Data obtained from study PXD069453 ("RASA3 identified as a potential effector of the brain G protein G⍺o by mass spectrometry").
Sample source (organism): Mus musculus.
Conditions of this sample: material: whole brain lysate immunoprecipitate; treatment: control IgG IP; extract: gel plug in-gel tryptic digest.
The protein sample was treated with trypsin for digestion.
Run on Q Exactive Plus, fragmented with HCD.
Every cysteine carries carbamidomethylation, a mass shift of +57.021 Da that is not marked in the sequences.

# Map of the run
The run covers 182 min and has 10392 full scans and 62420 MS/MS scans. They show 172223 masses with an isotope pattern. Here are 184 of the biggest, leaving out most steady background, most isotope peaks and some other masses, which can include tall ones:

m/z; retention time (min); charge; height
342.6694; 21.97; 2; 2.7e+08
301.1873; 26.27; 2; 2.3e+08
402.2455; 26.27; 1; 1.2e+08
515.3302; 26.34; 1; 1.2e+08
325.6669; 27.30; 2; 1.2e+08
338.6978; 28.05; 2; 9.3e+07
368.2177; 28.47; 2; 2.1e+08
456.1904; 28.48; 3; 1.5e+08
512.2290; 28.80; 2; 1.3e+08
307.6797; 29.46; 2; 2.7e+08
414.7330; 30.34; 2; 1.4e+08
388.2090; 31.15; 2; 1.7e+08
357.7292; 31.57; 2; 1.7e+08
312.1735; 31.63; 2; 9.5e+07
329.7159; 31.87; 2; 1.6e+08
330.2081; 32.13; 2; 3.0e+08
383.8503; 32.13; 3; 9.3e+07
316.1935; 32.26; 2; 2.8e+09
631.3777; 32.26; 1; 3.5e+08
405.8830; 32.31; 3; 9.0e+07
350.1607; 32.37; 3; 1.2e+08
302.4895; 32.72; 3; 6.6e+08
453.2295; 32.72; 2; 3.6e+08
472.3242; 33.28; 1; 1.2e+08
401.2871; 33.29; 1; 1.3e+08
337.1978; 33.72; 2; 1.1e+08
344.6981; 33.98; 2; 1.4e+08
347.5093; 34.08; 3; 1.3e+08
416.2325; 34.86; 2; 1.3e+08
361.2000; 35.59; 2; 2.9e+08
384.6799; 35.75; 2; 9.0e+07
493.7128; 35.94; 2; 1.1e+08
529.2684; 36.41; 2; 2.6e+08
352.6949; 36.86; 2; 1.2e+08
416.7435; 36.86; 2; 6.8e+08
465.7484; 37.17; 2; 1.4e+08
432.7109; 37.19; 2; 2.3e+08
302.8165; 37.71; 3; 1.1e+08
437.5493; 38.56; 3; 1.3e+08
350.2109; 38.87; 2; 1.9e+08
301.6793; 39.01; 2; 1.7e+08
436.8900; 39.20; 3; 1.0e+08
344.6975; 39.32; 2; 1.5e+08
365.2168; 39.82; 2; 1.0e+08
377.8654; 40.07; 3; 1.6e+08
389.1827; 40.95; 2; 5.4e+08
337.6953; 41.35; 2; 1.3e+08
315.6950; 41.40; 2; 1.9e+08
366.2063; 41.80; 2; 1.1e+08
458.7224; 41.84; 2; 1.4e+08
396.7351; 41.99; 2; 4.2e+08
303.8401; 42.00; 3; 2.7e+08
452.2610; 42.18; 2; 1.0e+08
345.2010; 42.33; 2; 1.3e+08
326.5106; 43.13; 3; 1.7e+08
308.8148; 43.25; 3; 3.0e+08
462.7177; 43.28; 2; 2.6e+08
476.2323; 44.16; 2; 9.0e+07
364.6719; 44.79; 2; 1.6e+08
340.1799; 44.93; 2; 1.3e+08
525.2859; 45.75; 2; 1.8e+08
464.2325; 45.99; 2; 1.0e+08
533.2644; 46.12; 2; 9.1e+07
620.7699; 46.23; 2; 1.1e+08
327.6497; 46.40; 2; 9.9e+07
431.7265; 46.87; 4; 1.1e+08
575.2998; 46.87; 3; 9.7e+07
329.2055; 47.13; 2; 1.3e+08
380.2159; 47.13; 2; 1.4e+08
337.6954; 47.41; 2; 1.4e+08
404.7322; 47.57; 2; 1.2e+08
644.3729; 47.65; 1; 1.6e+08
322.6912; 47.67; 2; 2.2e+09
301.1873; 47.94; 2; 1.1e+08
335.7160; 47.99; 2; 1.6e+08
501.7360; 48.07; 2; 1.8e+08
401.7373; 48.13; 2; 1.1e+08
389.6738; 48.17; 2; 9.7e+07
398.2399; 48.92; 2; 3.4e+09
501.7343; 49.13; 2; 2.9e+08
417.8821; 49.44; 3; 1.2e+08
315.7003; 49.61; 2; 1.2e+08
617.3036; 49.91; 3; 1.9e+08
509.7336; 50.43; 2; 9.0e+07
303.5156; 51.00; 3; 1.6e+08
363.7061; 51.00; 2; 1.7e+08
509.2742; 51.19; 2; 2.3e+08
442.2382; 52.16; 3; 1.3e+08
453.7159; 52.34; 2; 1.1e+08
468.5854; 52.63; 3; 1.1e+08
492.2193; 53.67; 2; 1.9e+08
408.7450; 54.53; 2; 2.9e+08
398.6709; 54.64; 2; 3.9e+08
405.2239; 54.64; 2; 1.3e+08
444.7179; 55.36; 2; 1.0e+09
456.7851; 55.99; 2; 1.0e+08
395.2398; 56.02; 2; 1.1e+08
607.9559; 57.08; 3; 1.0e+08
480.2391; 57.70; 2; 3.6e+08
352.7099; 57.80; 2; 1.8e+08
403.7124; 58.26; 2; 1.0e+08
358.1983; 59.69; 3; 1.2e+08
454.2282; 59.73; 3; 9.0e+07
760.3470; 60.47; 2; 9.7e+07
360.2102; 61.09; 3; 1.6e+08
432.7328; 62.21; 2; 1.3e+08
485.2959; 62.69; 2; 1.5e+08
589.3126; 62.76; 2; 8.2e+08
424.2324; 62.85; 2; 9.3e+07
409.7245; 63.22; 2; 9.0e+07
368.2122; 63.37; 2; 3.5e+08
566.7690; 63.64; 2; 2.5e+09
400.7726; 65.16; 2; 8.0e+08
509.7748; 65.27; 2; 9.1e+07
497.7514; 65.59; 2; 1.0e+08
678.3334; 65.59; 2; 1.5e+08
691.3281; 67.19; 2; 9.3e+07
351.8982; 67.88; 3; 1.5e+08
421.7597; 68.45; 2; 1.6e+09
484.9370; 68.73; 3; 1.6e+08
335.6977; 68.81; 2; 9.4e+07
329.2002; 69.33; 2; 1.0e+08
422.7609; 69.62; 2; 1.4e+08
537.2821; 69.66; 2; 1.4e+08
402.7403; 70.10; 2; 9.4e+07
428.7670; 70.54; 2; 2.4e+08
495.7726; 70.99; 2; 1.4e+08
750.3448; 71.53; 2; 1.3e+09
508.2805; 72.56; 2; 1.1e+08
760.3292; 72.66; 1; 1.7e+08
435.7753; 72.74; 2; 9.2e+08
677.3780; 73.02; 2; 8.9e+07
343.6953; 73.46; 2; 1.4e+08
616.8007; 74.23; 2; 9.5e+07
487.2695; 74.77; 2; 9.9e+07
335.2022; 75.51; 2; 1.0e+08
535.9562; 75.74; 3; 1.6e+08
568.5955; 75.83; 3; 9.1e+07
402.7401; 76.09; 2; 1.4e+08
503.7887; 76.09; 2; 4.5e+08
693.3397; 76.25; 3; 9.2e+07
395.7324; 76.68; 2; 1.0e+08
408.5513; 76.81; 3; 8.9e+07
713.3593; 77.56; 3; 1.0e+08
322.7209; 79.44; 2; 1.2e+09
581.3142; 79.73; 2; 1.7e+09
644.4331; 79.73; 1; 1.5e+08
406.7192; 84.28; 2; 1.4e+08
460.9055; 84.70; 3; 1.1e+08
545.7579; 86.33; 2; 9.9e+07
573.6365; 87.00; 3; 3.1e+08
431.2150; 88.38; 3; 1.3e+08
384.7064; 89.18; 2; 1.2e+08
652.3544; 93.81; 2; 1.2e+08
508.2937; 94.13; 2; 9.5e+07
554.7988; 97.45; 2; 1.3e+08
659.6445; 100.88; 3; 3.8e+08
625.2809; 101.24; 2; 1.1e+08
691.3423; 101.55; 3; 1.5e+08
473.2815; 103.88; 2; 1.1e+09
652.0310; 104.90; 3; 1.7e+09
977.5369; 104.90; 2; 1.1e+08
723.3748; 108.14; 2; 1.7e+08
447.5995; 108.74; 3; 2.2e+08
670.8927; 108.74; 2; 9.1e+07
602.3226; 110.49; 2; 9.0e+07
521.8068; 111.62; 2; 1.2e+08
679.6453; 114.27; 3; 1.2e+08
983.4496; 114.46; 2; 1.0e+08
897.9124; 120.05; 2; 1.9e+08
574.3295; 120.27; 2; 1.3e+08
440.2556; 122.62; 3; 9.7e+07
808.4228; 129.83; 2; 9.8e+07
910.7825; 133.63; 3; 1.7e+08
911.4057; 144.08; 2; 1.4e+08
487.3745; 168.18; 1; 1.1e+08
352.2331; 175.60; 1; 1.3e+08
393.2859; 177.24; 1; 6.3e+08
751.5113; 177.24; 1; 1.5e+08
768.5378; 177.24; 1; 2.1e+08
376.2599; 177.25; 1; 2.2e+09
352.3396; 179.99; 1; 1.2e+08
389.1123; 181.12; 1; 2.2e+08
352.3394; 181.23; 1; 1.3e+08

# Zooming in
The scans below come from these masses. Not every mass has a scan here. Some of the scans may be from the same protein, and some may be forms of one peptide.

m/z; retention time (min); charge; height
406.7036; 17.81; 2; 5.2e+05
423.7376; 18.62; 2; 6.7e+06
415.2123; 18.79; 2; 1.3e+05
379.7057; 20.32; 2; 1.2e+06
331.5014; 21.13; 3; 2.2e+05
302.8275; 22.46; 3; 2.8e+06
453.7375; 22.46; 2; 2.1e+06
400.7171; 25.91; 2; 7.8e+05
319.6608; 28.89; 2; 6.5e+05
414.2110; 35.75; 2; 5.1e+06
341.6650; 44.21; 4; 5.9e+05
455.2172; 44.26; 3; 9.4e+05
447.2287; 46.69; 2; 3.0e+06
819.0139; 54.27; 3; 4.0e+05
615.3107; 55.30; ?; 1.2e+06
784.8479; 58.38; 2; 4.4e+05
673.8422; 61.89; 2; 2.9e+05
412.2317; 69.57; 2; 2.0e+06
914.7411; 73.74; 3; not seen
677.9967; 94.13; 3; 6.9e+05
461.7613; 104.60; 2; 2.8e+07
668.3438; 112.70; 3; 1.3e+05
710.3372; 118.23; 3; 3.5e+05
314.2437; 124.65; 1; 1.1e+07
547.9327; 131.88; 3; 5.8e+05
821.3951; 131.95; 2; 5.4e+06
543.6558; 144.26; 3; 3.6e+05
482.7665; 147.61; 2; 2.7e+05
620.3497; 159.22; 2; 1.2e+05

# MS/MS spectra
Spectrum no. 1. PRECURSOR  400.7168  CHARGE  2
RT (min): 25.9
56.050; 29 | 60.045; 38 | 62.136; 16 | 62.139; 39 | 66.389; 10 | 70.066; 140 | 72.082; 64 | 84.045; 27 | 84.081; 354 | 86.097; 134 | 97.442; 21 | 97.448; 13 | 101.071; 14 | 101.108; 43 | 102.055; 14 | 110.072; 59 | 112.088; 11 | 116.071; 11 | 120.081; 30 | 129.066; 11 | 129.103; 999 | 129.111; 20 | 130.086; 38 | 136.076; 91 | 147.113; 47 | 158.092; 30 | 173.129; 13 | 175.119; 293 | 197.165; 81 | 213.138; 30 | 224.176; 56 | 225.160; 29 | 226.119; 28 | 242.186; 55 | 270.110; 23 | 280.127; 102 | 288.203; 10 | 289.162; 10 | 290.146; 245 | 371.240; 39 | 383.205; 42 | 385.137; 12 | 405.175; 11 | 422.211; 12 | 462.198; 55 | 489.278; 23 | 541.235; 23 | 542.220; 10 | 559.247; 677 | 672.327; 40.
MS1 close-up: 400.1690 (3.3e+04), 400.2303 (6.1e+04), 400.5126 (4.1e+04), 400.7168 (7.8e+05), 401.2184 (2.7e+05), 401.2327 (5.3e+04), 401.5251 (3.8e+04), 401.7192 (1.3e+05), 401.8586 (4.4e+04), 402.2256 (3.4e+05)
Plausible peptides:
1) KLPGDDR, probability 99%
Source protein: Afadin (Afdn, Q9QZQ1)
Assigned peaks: {"imm P": 70.066, "imm K-NH3": 84.081, "imm L/I": 86.097, "a1": 101.108, "imm R-NH3": 112.088, "y1-NH3": 158.092, "y1": 175.119, "b2-H2O": 224.176, "b2-NH3": 225.160, "b2": 242.186, "internal PGD": 270.110, "y5^2": 280.127, "y2": 290.146, "internal PGDD": 385.137, "y3": 405.175, "y4": 462.198, "y5-H2O": 541.235, "y5-NH3": 542.220, "y5": 559.247, "y6": 672.327}

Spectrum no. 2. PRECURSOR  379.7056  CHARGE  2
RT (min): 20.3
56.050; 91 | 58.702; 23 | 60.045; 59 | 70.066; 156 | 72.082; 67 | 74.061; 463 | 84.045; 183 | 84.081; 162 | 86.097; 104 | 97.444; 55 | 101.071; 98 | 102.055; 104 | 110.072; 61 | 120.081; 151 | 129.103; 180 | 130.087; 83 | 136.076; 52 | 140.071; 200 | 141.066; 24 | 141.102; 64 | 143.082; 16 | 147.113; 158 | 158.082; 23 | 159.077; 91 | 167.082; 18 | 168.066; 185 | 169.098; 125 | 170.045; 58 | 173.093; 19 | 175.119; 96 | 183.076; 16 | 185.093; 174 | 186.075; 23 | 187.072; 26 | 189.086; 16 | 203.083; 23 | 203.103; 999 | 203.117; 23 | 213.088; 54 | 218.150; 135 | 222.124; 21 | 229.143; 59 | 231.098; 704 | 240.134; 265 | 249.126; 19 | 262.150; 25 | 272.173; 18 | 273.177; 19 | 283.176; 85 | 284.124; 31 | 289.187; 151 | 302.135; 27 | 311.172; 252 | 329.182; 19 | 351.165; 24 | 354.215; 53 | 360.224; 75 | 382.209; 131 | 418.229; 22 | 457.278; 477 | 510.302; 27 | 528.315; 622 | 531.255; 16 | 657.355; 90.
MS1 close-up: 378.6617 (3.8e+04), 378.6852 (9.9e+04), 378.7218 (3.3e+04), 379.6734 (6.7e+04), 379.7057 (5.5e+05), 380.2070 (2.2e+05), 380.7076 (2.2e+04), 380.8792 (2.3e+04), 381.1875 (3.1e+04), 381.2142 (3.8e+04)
Plausible peptides:
1) TEAPAAAK, probability 99%
Source protein: Vesicle-associated membrane protein-associated protein B (Vapb, Q9QY76)
Assigned peaks: {"imm P": 70.066, "a1": 74.061, "imm E-H2O": 84.045, "imm K-NH3": 84.081, "imm E": 102.055, "y1-H2O": 129.103, "y1-NH3": 130.087, "internal AP-CO": 141.102, "internal AA": 143.082, "y1": 147.113, "internal AP": 169.098, "a2": 203.103, "b2-H2O": 213.088, "y2": 218.150, "y5^2": 229.143, "b2": 231.098, "internal APA": 240.134, "b3-H2O": 284.124, "y3": 289.187, "b3": 302.135, "internal APAA": 311.172, "y7^2": 329.182, "y4": 360.224, "y5": 457.278, "y6": 528.315, "y7": 657.355}

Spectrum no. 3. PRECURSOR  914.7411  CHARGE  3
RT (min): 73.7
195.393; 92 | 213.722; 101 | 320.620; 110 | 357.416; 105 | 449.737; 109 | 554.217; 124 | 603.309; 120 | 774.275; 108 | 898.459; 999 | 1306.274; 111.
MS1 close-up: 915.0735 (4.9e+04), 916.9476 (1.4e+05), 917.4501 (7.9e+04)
Plausible peptides:
1) SSPSSSLSPGSGGTDSDSSYPPTPTTER selected as M+1, probability 60%
Source protein: Calmin (Clmn, Q8C5W0), if the peptide is right
Assigned peaks: {"y8^2": 449.737, "y5": 603.309, "y8": 898.459}

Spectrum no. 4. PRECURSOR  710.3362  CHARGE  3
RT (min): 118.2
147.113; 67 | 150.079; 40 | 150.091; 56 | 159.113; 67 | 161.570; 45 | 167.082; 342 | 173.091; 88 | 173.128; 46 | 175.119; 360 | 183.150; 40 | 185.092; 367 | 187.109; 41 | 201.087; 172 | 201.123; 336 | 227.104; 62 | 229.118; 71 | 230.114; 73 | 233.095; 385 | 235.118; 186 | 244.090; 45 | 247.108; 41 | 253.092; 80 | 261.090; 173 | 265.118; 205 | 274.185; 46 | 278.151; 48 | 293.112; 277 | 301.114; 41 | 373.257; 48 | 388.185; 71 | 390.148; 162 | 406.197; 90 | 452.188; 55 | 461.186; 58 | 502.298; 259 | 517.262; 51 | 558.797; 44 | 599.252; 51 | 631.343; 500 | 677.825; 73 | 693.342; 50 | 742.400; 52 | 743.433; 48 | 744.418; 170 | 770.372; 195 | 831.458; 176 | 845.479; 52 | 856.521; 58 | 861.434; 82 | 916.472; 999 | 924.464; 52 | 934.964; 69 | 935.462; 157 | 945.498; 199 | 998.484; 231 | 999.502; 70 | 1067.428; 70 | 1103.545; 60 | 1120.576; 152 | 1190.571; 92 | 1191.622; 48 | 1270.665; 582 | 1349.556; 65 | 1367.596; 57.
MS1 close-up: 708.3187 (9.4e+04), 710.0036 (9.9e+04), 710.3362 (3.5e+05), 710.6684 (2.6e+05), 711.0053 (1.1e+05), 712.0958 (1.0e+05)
Plausible peptides:
1) EMFAQDHPEVNSLEEVVR, probability 99%
Source protein: NADP-dependent malic enzyme, mitochondrial (Me3, Q8BMF3)
Assigned peaks: {"y1": 175.119, "a2": 233.095, "b2": 261.090, "y2": 274.185, "y3": 373.257, "b3-H2O": 390.148, "internal AQDH": 452.188, "b4-H2O": 461.186, "y4": 502.298, "y5": 631.343, "y6": 744.418, "y7": 831.458, "y15^2": 861.434, "y16^2": 934.964, "y8": 945.498, "b9-H2O": 1067.428, "y11": 1270.665}

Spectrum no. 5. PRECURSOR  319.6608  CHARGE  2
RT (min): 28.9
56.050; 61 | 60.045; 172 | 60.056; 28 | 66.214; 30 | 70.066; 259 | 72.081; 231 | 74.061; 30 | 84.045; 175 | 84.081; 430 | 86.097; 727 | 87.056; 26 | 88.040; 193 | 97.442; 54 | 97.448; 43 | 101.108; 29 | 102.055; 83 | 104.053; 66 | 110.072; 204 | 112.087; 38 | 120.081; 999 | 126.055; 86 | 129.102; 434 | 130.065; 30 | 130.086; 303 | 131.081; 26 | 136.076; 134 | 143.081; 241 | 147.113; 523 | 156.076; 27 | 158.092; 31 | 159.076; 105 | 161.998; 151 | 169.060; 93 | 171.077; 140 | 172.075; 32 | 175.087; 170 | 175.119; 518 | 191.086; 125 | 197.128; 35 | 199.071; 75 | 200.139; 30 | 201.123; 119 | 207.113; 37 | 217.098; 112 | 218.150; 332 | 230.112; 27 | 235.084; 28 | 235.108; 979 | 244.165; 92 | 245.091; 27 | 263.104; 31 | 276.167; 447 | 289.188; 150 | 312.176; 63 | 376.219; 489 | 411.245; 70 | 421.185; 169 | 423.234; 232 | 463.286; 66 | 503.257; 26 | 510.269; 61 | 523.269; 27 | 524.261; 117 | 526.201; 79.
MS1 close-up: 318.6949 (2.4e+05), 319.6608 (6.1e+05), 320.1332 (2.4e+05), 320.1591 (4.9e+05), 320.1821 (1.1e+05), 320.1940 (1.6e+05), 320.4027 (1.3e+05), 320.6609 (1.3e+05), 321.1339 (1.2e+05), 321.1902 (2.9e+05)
Plausible peptides: no reliable match

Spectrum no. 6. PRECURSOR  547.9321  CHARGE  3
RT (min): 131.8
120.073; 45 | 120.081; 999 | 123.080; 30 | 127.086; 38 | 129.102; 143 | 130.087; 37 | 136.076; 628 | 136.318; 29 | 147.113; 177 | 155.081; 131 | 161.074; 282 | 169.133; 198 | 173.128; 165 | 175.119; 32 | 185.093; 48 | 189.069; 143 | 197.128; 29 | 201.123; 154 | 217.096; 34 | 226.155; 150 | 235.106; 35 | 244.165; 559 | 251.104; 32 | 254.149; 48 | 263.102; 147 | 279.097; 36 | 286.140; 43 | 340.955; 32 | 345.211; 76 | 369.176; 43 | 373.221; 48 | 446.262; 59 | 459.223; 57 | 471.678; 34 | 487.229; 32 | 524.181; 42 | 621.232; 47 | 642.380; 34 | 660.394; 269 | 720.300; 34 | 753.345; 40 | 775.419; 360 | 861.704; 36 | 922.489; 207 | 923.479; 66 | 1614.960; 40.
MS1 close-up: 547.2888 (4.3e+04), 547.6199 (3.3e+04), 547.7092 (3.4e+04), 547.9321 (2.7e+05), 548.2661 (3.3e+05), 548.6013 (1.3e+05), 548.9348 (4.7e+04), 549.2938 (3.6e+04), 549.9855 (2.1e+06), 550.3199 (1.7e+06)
Plausible peptides:
1) GMYDGPVFDLTTTPK, probability 99%
Source protein: Dihydropyrimidinase-related protein 3 (Dpysl3, Q62188)
Assigned peaks: {"imm F": 120.081, "internal GP-CO": 127.086, "y1-H2O": 129.102, "y1-NH3": 130.087, "imm Y": 136.076, "y1": 147.113, "internal GP": 155.081, "a2": 161.074, "internal PV-CO": 169.133, "b2": 189.069, "internal PV": 197.128, "y2-H2O": 226.155, "internal FD-CO": 235.106, "y2": 244.165, "internal YD-CO": 251.104, "internal GPV": 254.149, "internal FD": 263.102, "internal YD": 279.097, "y3": 345.211, "internal DGPV": 369.176, "y4": 446.262, "internal PVFD": 459.223, "b5": 524.181, "b6": 621.232, "y6-H2O": 642.380, "y6": 660.394, "b7": 720.300, "y7": 775.419, "y8": 922.489}

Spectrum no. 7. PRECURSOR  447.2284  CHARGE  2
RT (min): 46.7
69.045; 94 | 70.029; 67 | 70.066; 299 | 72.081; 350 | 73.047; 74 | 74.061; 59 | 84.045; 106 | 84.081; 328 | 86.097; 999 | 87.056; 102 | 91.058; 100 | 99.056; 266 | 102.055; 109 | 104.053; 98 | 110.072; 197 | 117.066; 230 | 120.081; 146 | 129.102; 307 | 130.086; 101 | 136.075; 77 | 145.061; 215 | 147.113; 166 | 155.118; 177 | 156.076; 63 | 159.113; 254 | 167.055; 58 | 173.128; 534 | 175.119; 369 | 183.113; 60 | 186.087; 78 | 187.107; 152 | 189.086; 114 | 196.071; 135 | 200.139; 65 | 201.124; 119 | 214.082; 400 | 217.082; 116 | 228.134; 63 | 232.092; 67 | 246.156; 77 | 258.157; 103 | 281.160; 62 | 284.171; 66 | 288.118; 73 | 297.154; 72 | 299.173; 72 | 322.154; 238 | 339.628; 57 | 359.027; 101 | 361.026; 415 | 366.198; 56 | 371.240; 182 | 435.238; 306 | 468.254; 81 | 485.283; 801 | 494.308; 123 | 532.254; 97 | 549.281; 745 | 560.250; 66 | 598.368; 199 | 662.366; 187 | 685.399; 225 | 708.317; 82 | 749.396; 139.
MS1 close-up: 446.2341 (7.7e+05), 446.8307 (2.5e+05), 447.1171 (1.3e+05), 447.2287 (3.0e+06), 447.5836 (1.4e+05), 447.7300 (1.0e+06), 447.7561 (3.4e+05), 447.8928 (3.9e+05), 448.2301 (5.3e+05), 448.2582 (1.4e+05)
Plausible peptides:
1) GSSLNIM(ox)R, probability 99%
Source protein: Ketosamine-3-kinase (Fn3krp, Q8K274)
Assigned peaks: {"imm L/I": 86.097, "imm N": 87.056, "imm M": 104.053, "a2": 117.066, "b2": 145.061, "y1": 175.119, "b3-H2O": 214.082, "b3": 232.092, "y2-CH4SO": 258.157, "y2": 322.154, "y6-H2O^2": 366.198, "y3-CH4SO": 371.240, "y3": 435.238, "y4-CH4SO": 485.283, "y4-NH3": 532.254, "y4": 549.281, "y5-CH4SO": 598.368, "y5": 662.366, "y6-CH4SO": 685.399, "y6": 749.396}

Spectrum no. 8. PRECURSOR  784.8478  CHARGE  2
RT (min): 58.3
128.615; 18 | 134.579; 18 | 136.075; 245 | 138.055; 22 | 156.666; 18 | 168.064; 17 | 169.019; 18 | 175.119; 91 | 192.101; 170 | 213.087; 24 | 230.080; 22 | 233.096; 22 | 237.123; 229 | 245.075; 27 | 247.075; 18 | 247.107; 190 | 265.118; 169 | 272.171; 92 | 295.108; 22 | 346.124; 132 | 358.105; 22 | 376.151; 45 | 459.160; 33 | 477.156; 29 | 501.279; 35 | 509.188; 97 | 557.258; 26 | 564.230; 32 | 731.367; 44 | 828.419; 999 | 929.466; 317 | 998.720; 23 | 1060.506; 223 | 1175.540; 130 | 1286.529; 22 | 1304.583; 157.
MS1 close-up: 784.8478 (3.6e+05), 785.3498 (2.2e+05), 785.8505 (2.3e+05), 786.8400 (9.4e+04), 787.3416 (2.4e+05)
Plausible peptides:
1) YTEDMTPTEQTPR, probability 99%
Source protein: Prickle-like protein 2 (Prickle2, Q80Y24)
Assigned peaks: {"imm Y": 136.075, "y1": 175.119, "internal MT": 233.096, "a2": 237.123, "internal ED": 245.075, "internal DM": 247.075, "b2-H2O": 247.107, "b2": 265.118, "y2": 272.171, "internal TED": 346.124, "b3-H2O": 376.151, "y4": 501.279, "b4": 509.188, "internal PTEQT": 557.258, "y6": 731.367, "y7": 828.419, "y8": 929.466, "y9": 1060.506, "y10": 1175.540, "y11": 1304.583}

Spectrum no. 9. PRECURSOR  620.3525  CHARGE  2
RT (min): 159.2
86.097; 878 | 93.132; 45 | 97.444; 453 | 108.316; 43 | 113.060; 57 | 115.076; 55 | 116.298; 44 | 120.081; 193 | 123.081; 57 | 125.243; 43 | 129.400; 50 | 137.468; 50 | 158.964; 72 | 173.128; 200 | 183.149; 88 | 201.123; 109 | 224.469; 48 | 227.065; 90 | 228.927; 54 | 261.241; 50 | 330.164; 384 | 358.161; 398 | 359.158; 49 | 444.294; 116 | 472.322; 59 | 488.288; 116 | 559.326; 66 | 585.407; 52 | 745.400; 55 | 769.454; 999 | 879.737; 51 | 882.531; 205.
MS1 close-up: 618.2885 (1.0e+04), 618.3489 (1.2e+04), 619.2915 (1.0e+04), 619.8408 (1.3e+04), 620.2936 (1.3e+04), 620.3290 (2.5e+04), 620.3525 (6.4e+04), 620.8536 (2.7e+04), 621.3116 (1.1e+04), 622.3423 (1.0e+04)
Plausible peptides:
1) (ac)-SDILPLDVIGR, probability 90%
Source protein: Tubulin-specific chaperone E (Tbce, Q8CIV8)
Assigned peaks: {"imm L/I": 86.097, "b2-H2O": 227.065, "a3": 330.164, "b3": 358.161, "y4": 444.294, "y5": 559.326, "y7": 769.454, "y8": 882.531}

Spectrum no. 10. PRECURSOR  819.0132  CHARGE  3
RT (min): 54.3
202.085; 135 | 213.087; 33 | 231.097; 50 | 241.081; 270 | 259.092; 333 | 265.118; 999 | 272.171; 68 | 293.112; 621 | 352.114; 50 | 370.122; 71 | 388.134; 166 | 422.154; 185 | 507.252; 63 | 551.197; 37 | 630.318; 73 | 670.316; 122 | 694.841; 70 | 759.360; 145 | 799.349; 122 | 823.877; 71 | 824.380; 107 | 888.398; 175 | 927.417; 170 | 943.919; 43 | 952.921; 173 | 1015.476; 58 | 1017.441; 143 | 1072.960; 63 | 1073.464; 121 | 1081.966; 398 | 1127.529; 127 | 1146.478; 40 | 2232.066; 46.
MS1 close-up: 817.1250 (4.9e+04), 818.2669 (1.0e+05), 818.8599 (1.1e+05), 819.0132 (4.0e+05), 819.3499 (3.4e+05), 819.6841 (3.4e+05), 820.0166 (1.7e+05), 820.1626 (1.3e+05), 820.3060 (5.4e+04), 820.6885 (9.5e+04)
Plausible peptides:
1) YEEEEEEEEGGISTQQCRPR, probability 99%
Source protein: Prickle-like protein 2 (Prickle2, Q80Y24)
Assigned peaks: {"internal EE-CO": 231.097, "internal EE-H2O": 241.081, "internal EE": 259.092, "a2": 265.118, "y2": 272.171, "b2": 293.112, "internal EEE-H2O": 370.122, "internal EEE": 388.134, "b3": 422.154, "b4": 551.197, "y11^2": 630.318, "y12^2": 694.841, "y13^2": 759.360, "y14^2": 823.877, "y14^2 iso1": 824.380, "y15^2": 888.398, "y16-H2O^2": 943.919, "y16^2": 952.921, "y8-NH3": 1015.476, "y17^2": 1017.441, "y18-H2O^2": 1072.960, "y18-NH3^2": 1073.464, "y18^2": 1081.966, "y19^2": 1146.478}

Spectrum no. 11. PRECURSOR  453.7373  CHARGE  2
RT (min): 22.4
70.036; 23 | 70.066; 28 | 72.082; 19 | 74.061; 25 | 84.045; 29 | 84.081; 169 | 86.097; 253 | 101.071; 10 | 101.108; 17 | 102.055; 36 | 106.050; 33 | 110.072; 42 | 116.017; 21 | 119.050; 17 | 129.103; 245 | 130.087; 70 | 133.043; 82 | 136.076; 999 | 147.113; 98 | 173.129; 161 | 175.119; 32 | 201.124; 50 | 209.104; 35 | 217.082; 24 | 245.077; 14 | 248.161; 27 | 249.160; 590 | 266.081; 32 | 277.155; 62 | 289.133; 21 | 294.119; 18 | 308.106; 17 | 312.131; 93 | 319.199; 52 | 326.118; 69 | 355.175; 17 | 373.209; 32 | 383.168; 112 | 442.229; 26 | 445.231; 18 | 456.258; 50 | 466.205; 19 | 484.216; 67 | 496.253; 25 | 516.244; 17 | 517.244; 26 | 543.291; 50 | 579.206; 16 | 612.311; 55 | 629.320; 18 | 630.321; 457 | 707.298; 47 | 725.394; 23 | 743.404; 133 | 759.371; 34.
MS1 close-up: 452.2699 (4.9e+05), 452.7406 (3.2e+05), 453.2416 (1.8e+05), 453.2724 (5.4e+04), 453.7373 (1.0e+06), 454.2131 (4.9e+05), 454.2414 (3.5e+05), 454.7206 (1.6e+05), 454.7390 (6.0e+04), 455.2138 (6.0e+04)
Plausible peptides:
1) YLSSHATK, probability 99%
Source protein: Ketosamine-3-kinase (Fn3krp, Q8K274)
Assigned peaks: {"imm T": 74.061, "imm K-NH3": 84.081, "imm L/I": 86.097, "imm K": 101.108, "imm H": 110.072, "y1-H2O": 129.103, "y1-NH3": 130.087, "imm Y": 136.076, "y1": 147.113, "internal LS-CO": 173.129, "internal LS": 201.124, "internal HA": 209.104, "y2": 248.161, "a2": 249.160, "b2": 277.155, "internal SSH-H2O": 294.119, "internal SSH": 312.131, "y3": 319.199, "internal SSHA": 383.168, "prec-NH3^2": 445.231, "y4": 456.258, "y5": 543.291, "y6-H2O": 612.311, "y6": 630.321, "y7-H2O": 725.394, "y7": 743.404}

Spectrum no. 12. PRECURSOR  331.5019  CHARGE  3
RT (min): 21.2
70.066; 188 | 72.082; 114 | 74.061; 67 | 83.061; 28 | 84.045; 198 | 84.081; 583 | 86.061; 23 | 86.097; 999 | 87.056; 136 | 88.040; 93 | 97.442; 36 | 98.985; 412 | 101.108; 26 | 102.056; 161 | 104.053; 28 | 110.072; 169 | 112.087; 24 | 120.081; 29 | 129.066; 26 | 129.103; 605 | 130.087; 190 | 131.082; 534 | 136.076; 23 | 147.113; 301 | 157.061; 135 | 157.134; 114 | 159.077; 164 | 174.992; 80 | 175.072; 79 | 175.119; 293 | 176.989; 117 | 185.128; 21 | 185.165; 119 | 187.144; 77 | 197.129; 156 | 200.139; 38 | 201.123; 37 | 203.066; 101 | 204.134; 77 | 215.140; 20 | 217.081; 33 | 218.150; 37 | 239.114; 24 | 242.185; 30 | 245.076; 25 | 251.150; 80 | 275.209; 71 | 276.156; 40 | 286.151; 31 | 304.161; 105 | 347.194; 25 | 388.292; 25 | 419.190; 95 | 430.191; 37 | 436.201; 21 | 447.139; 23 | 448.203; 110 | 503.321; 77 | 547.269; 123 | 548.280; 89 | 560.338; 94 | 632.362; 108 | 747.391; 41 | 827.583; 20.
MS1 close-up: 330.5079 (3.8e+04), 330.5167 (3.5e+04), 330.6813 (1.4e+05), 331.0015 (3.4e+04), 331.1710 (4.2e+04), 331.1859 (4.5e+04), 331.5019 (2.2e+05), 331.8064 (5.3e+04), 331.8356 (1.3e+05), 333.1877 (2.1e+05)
Plausible peptides:
1) SASDEDLKK, probability 99%
Source protein: DnaJ homolog subfamily B member 12 (Dnajb12, Q9QYI4)
Assigned peaks: {"y1^2": 74.061, "imm E-H2O": 84.045, "imm K-NH3": 84.081, "imm L/I": 86.097, "imm D": 88.040, "imm K": 101.108, "imm E": 102.056, "y1-H2O": 129.103, "y1-NH3": 130.087, "a2": 131.082, "y1": 147.113, "b2": 159.077, "y2": 275.209, "y3": 388.292, "internal SDED": 447.139, "y4": 503.321, "y5": 632.362, "y6": 747.391}

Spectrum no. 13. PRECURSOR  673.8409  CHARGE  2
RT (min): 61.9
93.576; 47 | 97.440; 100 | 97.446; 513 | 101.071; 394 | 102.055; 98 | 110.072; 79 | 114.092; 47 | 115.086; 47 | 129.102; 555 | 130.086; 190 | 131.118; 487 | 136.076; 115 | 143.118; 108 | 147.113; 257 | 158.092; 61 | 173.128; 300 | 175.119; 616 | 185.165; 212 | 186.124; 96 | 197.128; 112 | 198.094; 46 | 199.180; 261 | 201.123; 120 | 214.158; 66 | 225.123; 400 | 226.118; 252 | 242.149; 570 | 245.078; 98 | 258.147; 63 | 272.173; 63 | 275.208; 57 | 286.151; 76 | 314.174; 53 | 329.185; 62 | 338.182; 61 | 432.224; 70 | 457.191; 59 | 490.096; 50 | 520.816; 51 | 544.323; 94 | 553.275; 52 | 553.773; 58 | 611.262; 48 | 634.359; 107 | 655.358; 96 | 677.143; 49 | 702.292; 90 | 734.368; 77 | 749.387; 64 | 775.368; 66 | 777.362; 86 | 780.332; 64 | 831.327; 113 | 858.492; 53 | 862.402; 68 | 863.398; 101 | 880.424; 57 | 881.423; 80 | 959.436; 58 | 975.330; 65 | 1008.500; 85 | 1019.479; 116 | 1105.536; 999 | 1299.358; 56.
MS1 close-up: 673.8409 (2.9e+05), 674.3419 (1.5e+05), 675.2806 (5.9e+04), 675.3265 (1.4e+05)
Plausible peptides:
1) IQPQMDMVEKK, probability 99%
Source protein: Ketosamine-3-kinase (Fn3krp, Q8K274)
Assigned peaks: {"imm Q": 101.071, "imm E": 102.055, "y1-H2O": 129.102, "y1-NH3": 130.086, "y1": 147.113, "a2": 214.158, "b2-NH3": 225.123, "b2": 242.149, "y2": 275.208, "y9^2": 553.275, "y9^2 iso1": 553.773, "y5": 634.359, "internal PQMDMV": 702.292, "y6": 749.387, "y7-NH3": 863.398, "y7": 880.424, "y9": 1105.536}

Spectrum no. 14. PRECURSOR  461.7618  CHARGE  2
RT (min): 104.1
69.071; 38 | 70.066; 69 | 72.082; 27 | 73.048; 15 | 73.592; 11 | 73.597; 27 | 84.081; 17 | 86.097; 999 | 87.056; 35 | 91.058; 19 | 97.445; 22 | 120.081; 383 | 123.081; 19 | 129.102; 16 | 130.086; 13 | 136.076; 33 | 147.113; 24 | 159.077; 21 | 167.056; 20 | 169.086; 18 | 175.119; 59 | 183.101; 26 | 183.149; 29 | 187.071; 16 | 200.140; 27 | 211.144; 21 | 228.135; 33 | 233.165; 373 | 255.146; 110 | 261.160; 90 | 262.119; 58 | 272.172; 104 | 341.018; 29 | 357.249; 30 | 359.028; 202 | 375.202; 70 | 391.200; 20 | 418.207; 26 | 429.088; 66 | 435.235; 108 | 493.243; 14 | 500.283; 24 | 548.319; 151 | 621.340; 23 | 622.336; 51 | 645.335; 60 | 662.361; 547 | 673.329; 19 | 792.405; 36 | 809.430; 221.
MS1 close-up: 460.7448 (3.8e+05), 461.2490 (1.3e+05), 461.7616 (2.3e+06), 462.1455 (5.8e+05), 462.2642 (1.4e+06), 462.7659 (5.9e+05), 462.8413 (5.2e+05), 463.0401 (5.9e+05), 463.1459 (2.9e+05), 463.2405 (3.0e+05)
Plausible peptides:
1) IFNLYPR, probability 99%
Source protein: Dihydropyrimidinase-related protein 1 (Crmp1, P97427) (or a close relative)
Assigned peaks: {"imm P": 70.066, "imm L/I": 86.097, "imm N": 87.056, "imm F": 120.081, "imm Y": 136.076, "y1": 175.119, "internal NL-CO": 200.140, "internal NL": 228.135, "a2": 233.165, "y2-NH3": 255.146, "b2": 261.160, "internal FN": 262.119, "y2": 272.172, "b3": 375.202, "internal NLY": 391.200, "y3-NH3": 418.207, "y3": 435.235, "y4": 548.319, "y5-NH3": 645.335, "y5": 662.361, "y6-NH3": 792.405, "y6": 809.430}

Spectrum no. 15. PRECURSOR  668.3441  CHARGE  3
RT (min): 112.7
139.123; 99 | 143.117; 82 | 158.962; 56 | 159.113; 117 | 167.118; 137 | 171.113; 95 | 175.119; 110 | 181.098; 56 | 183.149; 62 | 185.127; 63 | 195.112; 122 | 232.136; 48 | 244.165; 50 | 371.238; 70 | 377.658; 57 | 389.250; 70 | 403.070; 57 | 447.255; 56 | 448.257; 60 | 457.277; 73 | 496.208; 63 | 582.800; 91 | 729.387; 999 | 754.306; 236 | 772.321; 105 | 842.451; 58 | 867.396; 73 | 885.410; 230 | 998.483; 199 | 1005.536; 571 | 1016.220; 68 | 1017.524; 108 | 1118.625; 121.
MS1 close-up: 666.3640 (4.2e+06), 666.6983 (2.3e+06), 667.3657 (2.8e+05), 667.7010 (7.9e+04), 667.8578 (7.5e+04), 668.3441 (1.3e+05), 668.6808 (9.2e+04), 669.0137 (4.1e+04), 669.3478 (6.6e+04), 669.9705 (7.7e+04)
Plausible peptides:
1) HTSSSGQSIIYIPQDITR, probability 90%
Source protein: a variant or close relative of Inositol polyphosphate-4-phosphatase type I A (Inpp4a, Q9EPW0)
Assigned peaks: {"y1": 175.119, "y3-H2O": 371.238, "b8-H2O^2": 377.658, "y3": 389.250, "y6": 729.387, "b8-H2O": 754.306, "b8": 772.321, "b9-H2O": 867.396, "b9": 885.410, "b10": 998.483, "y8": 1005.536, "y9": 1118.625}

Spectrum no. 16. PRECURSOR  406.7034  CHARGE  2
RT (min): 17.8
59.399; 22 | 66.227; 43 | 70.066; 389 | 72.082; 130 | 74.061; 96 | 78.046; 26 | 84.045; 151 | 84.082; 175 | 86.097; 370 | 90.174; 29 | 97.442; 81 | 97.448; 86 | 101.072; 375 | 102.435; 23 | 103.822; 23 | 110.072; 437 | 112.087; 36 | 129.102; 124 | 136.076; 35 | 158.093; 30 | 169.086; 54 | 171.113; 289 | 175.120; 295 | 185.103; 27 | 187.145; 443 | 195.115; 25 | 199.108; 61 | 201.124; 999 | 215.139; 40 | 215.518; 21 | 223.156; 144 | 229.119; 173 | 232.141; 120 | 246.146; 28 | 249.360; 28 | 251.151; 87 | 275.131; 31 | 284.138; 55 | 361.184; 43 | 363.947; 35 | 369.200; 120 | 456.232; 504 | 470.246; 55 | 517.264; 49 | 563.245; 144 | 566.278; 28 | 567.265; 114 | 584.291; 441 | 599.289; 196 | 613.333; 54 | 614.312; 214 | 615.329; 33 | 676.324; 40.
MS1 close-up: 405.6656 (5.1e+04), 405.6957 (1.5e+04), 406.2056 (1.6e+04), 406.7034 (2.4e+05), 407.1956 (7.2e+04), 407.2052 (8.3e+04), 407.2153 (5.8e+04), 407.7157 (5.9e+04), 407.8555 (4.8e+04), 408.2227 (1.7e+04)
Plausible peptides:
1) DLQSHGR, probability 99%
Source protein: Prickle-like protein 2 (Prickle2, Q80Y24)
Assigned peaks: {"imm Q-NH3": 84.045, "imm L/I": 86.097, "imm Q": 101.072, "imm H": 110.072, "imm R-NH3": 112.087, "y1-NH3": 158.093, "y1": 175.120, "a2": 201.124, "b2": 229.119, "y2": 232.141, "y5-NH3^2": 284.138, "y3": 369.200, "y4": 456.232, "y5-H2O": 566.278, "y5-NH3": 567.265, "y5": 584.291}

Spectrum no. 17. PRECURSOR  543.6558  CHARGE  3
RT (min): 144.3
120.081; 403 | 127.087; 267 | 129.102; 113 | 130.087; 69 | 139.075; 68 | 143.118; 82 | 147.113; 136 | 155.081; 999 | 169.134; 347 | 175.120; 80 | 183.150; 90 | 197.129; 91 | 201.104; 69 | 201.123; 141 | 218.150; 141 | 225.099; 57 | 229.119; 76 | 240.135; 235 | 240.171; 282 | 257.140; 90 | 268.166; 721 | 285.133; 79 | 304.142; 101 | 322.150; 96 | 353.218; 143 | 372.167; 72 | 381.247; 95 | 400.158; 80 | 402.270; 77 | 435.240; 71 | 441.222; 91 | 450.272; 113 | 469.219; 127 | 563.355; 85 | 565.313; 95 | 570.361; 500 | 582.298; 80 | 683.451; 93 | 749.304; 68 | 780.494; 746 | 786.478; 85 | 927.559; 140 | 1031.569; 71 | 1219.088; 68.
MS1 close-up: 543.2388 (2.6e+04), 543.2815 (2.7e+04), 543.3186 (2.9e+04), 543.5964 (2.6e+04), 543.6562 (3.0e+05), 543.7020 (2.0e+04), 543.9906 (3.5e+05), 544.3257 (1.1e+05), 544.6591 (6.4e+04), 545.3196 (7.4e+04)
Plausible peptides: unidentified

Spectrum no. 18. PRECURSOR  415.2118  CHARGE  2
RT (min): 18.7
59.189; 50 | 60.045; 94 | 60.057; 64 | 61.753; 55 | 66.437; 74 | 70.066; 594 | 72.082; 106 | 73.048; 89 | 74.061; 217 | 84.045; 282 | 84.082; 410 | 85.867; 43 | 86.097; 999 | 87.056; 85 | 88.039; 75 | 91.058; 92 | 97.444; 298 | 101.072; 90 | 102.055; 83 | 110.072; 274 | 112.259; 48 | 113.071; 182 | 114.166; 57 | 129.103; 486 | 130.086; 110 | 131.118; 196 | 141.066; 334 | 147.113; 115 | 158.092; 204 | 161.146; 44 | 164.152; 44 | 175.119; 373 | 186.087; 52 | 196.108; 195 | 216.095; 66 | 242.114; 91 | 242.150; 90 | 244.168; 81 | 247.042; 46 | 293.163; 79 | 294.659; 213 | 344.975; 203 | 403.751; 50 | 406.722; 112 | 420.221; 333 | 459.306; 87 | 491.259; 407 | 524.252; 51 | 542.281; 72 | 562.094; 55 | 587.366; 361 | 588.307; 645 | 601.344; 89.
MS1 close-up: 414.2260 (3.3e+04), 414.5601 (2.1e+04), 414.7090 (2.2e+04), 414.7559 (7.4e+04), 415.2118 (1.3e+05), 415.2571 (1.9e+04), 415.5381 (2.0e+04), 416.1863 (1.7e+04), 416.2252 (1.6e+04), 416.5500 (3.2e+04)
Plausible peptides:
1) (+26)-GGTPAGSTR, probability 85%
Source protein: Dihydropyrimidinase-related protein 3 (Dpysl3, Q62188)
Assigned peaks: {"imm S": 60.045, "imm P": 70.066, "imm T": 74.061, "b1": 84.045, "a2": 113.071, "b2": 141.066, "y1-NH3": 158.092, "y1": 175.119, "b3": 242.114, "y6^2": 294.659, "y4": 420.221, "y5": 491.259, "y6": 588.307}

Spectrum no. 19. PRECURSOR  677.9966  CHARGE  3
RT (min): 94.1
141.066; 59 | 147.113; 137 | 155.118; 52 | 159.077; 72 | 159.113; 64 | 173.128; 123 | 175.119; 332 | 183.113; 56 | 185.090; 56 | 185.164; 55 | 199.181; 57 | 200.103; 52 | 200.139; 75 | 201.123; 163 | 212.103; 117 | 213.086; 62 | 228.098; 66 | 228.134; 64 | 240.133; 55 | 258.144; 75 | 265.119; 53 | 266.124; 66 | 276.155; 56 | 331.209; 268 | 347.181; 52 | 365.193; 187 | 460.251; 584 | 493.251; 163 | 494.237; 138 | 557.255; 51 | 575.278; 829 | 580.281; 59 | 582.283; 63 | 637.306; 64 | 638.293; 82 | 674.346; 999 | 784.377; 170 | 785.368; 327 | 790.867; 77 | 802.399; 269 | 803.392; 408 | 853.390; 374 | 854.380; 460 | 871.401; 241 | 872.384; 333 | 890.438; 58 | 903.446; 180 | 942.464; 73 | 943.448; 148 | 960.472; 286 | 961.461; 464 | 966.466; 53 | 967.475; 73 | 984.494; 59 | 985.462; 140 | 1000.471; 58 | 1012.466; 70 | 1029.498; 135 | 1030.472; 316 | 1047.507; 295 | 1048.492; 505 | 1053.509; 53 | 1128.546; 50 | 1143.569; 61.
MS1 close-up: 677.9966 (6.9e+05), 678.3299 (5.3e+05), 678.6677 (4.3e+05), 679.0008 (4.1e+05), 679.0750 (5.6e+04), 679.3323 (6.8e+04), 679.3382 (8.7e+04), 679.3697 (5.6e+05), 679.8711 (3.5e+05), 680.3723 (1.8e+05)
Plausible peptides:
1) NLHQSGFSLSGTQVDEGVR selected as M+1, probability 80%
2) NLHQSGFSLSGTQ(deam)VDEGVR, probability 10%
Source protein: Dihydropyrimidinase-related protein 3 (Dpysl3, Q62188)
Assigned peaks, taking the likeliest candidate: {"internal GT-H2O": 141.066, "internal GT": 159.077, "internal SL-CO": 173.128, "y1": 175.119, "internal SL-H2O": 183.113, "a2": 200.139, "internal SL": 201.123, "b2": 228.134, "internal LSG-H2O": 240.133, "internal LSG": 258.144, "internal HQ": 266.124, "y3": 331.209, "b3-H2O": 347.181, "b3": 365.193, "y4": 460.251, "b4": 493.251, "y5": 575.278, "b5": 580.281, "b6": 637.306, "y6": 674.346, "b7": 784.377, "y7": 802.399, "b8-H2O": 853.390, "b8-NH3": 854.380, "b8": 871.401, "y8": 903.446, "y9-H2O": 942.464, "y9-NH3": 943.448, "y9": 960.472, "b9": 984.494, "y10-H2O": 1029.498, "y10-NH3": 1030.472, "y10": 1047.507, "b10-H2O": 1053.509, "b11": 1128.546, "y11-NH3": 1143.569}

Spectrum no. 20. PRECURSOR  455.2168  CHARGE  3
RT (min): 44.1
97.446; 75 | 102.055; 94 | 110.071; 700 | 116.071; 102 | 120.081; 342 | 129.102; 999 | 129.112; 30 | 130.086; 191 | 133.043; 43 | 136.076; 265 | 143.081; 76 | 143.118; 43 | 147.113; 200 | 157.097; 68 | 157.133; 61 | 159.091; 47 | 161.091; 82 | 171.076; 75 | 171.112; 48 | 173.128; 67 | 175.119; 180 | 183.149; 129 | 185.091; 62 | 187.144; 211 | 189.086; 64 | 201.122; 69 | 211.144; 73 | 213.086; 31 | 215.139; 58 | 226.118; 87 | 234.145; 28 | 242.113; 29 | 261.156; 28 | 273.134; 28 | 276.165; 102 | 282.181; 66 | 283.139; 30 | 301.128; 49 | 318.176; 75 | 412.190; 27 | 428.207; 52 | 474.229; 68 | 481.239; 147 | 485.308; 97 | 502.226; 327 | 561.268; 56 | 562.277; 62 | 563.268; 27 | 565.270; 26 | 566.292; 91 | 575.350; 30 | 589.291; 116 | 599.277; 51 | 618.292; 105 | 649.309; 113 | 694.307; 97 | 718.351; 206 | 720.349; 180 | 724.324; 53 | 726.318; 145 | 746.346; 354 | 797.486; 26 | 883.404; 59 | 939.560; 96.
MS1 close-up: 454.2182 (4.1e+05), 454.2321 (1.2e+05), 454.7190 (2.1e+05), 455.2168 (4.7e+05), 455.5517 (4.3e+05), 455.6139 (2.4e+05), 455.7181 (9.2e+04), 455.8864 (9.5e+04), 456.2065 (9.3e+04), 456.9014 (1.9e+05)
Plausible peptides:
1) SREEPFHYGNK, probability 99%
Source protein: Prickle-like protein 2 (Prickle2, Q80Y24)
Assigned peaks: {"imm E": 102.055, "imm H": 110.071, "imm F": 120.081, "y1-H2O": 129.102, "imm R": 129.112, "y1-NH3": 130.086, "imm Y": 136.076, "y1": 147.113, "y2": 261.156, "y3": 318.176, "a4": 474.229, "y4": 481.239, "b4": 502.226, "b5": 599.277, "y5": 618.292, "a6": 718.351, "b6": 746.346, "b7": 883.404}

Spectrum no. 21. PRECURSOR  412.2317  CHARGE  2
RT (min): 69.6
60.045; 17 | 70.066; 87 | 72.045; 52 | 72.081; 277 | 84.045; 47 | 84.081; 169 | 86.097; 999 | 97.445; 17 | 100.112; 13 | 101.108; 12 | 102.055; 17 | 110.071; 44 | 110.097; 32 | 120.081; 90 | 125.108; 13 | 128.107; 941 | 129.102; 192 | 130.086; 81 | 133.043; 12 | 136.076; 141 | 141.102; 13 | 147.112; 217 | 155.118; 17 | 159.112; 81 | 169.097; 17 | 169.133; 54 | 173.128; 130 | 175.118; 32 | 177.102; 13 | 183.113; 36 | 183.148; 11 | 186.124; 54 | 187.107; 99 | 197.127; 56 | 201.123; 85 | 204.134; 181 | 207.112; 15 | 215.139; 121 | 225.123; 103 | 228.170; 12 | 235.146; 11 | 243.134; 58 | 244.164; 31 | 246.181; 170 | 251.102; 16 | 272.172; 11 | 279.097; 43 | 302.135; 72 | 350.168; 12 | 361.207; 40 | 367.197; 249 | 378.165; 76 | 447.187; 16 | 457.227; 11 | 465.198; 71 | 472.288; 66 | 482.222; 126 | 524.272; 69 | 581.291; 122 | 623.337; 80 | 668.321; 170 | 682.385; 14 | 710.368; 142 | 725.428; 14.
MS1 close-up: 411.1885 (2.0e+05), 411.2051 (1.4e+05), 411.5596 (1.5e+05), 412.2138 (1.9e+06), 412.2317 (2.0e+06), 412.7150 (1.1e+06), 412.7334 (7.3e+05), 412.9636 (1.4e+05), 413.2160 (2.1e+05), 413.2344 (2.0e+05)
Plausible peptides:
1) LSVYDVK, probability 99%
Source protein: Inositol polyphosphate-4-phosphatase type I A (Inpp4a, Q9EPW0)
Assigned peaks: {"imm S": 60.045, "imm V": 72.081, "imm K-NH3": 84.081, "imm L/I": 86.097, "imm K": 101.108, "y1-H2O": 129.102, "y1-NH3": 130.086, "imm Y": 136.076, "y1": 147.112, "a2": 173.128, "b2-H2O": 183.113, "b2": 201.123, "y2-H2O": 228.170, "y2": 246.181, "internal SVY": 350.168, "y3": 361.207, "internal VYD": 378.165, "internal SVYD": 465.198, "y4": 524.272, "y5": 623.337, "y6": 710.368}

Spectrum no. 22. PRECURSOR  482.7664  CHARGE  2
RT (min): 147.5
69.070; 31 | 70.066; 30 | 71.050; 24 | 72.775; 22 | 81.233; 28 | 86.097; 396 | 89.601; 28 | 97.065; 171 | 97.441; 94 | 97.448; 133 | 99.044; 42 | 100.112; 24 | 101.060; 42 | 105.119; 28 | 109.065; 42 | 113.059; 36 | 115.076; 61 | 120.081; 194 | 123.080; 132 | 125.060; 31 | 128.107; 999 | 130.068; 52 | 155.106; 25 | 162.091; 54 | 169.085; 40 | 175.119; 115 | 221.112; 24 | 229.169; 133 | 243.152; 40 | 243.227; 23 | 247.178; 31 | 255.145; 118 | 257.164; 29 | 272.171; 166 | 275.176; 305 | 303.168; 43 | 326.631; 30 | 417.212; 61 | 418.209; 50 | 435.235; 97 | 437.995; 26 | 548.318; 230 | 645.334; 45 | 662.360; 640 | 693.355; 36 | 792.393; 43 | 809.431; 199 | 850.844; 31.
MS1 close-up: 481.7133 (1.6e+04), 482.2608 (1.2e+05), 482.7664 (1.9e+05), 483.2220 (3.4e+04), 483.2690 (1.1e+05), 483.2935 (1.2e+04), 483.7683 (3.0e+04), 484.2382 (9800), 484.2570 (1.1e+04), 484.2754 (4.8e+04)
Compared with scan 14, the neutral mass is about 42.01 Da heavier. The peaks in common include scan 14's y1, y2, y3, y4, y5 and y6. Moved by the same mass: that scan's b2 to 303.168, b3 to 417.212.
Plausible peptides:
1) (ac)-IFNLYPR, probability 85%
Source protein: Dihydropyrimidinase-related protein 1 (Crmp1, P97427) (or a close relative)
Assigned peaks: {"imm P": 70.066, "imm L/I": 86.097, "imm F": 120.081, "a1": 128.107, "y1": 175.119, "y2-NH3": 255.145, "y2": 272.171, "a2": 275.176, "b2": 303.168, "b3": 417.212, "y3-NH3": 418.209, "y3": 435.235, "y4": 548.318, "y5-NH3": 645.334, "y5": 662.360, "b5": 693.355, "y6-NH3": 792.393, "y6": 809.431}

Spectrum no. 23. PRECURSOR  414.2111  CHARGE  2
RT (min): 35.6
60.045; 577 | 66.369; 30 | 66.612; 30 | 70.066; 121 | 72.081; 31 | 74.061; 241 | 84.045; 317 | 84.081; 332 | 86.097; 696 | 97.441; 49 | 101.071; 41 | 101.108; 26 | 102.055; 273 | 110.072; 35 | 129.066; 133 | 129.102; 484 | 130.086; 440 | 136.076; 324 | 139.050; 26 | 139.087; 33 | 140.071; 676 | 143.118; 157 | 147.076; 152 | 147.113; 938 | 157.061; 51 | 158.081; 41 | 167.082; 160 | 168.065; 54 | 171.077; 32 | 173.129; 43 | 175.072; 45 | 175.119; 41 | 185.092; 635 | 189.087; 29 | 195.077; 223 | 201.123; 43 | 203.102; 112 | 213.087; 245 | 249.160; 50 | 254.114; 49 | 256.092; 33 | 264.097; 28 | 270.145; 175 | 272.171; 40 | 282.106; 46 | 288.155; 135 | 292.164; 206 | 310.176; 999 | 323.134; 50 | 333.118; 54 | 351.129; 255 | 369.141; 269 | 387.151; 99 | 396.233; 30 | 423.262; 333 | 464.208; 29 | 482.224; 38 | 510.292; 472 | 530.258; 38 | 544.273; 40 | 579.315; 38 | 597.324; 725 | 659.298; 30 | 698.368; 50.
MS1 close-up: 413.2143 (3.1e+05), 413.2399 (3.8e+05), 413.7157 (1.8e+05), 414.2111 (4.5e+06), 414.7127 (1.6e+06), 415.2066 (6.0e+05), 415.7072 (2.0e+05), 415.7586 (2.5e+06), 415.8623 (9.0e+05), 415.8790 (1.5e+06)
Plausible peptides:
1) ETSSLYK, probability 99%
Source protein: Protein NipSnap homolog 2 (Nipsnap2, O55126)
Assigned peaks: {"imm S": 60.045, "imm T": 74.061, "imm E-H2O": 84.045, "imm K-NH3": 84.081, "imm L/I": 86.097, "imm K": 101.108, "a1": 102.055, "y1-H2O": 129.102, "y1-NH3": 130.086, "imm Y": 136.076, "internal SS-CO": 147.076, "y1": 147.113, "internal SS-H2O": 157.061, "internal TS-H2O": 171.077, "internal SL-CO": 173.129, "internal SS": 175.072, "internal TS": 189.087, "internal SL": 201.123, "a2": 203.102, "b2-H2O": 213.087, "internal SSL-H2O": 270.145, "internal SSL": 288.155, "y2-H2O": 292.164, "y2": 310.176, "b4-H2O": 387.151, "y3": 423.262, "y4": 510.292, "y5-H2O": 579.315, "y5": 597.324, "y6": 698.368}

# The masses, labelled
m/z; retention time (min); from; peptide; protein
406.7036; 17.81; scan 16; DLQSHGR; Prickle2
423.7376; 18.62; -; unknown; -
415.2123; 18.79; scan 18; (+26)-GGTPAGSTR; Dpysl3
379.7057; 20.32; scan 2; TEAPAAAK; Vapb
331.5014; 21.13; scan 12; SASDEDLKK; Dnajb12
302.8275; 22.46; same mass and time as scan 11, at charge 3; YLSSHATK; Fn3krp
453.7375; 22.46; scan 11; YLSSHATK; Fn3krp
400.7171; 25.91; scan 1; KLPGDDR; Afdn
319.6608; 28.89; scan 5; unknown; -
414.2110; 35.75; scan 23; ETSSLYK; Nipsnap2
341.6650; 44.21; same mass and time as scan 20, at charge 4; SREEPFHYGNK; Prickle2
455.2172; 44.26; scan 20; SREEPFHYGNK; Prickle2
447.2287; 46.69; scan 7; GSSLNIM(ox)R; Fn3krp
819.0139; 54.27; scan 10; YEEEEEEEEGGISTQQCRPR; Prickle2
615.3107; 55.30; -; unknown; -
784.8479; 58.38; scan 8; YTEDMTPTEQTPR; Prickle2
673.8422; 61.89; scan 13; IQPQMDMVEKK; Fn3krp
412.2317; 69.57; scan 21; LSVYDVK; Inpp4a
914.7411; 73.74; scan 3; SSPSSSLSPGSGGTDSDSSYPPTPTTER selected as M+1 (uncertain); Clmn, if the peptide is right
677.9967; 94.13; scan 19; NLHQSGFSLSGTQVDEGVR selected as M+1 (modification uncertain); Dpysl3
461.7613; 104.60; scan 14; IFNLYPR; Crmp1 (or a close relative)
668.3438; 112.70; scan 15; HTSSSGQSIIYIPQDITR; a variant or close relative of Inpp4a
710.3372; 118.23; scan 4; EMFAQDHPEVNSLEEVVR; Me3
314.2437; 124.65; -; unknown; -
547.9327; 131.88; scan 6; GMYDGPVFDLTTTPK; Dpysl3
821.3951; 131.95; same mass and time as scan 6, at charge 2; GMYDGPVFDLTTTPK; Dpysl3
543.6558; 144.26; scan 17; unknown; -
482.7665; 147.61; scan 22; (ac)-IFNLYPR; Crmp1 (or a close relative)
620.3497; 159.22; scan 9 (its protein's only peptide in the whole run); (ac)-SDILPLDVIGR; Tbce (rests on one peptide)

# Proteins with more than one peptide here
- Scans 6, 18 and 19: 3 peptides of Dihydropyrimidinase-related protein 3 (Dpysl3, Q62188). These scans cover residues 497-520 and 532-550 of its 570 residues.
- Scans 7, 11 and 13: 3 peptides of Ketosamine-3-kinase (Fn3krp, Q8K274). These scans cover residues 95-102, 173-183 and 298-305 of its 309 residues.
- Scans 8, 10, 16 and 20: 4 peptides of Prickle-like protein 2 (Prickle2, Q80Y24). These scans cover residues 396-406, 503-522, 530-542 and 633-639 of its 845 residues.
- Scans 15 and 21: 2 peptides of Inositol polyphosphate-4-phosphatase type I A (Inpp4a, Q9EPW0) or of its close relatives.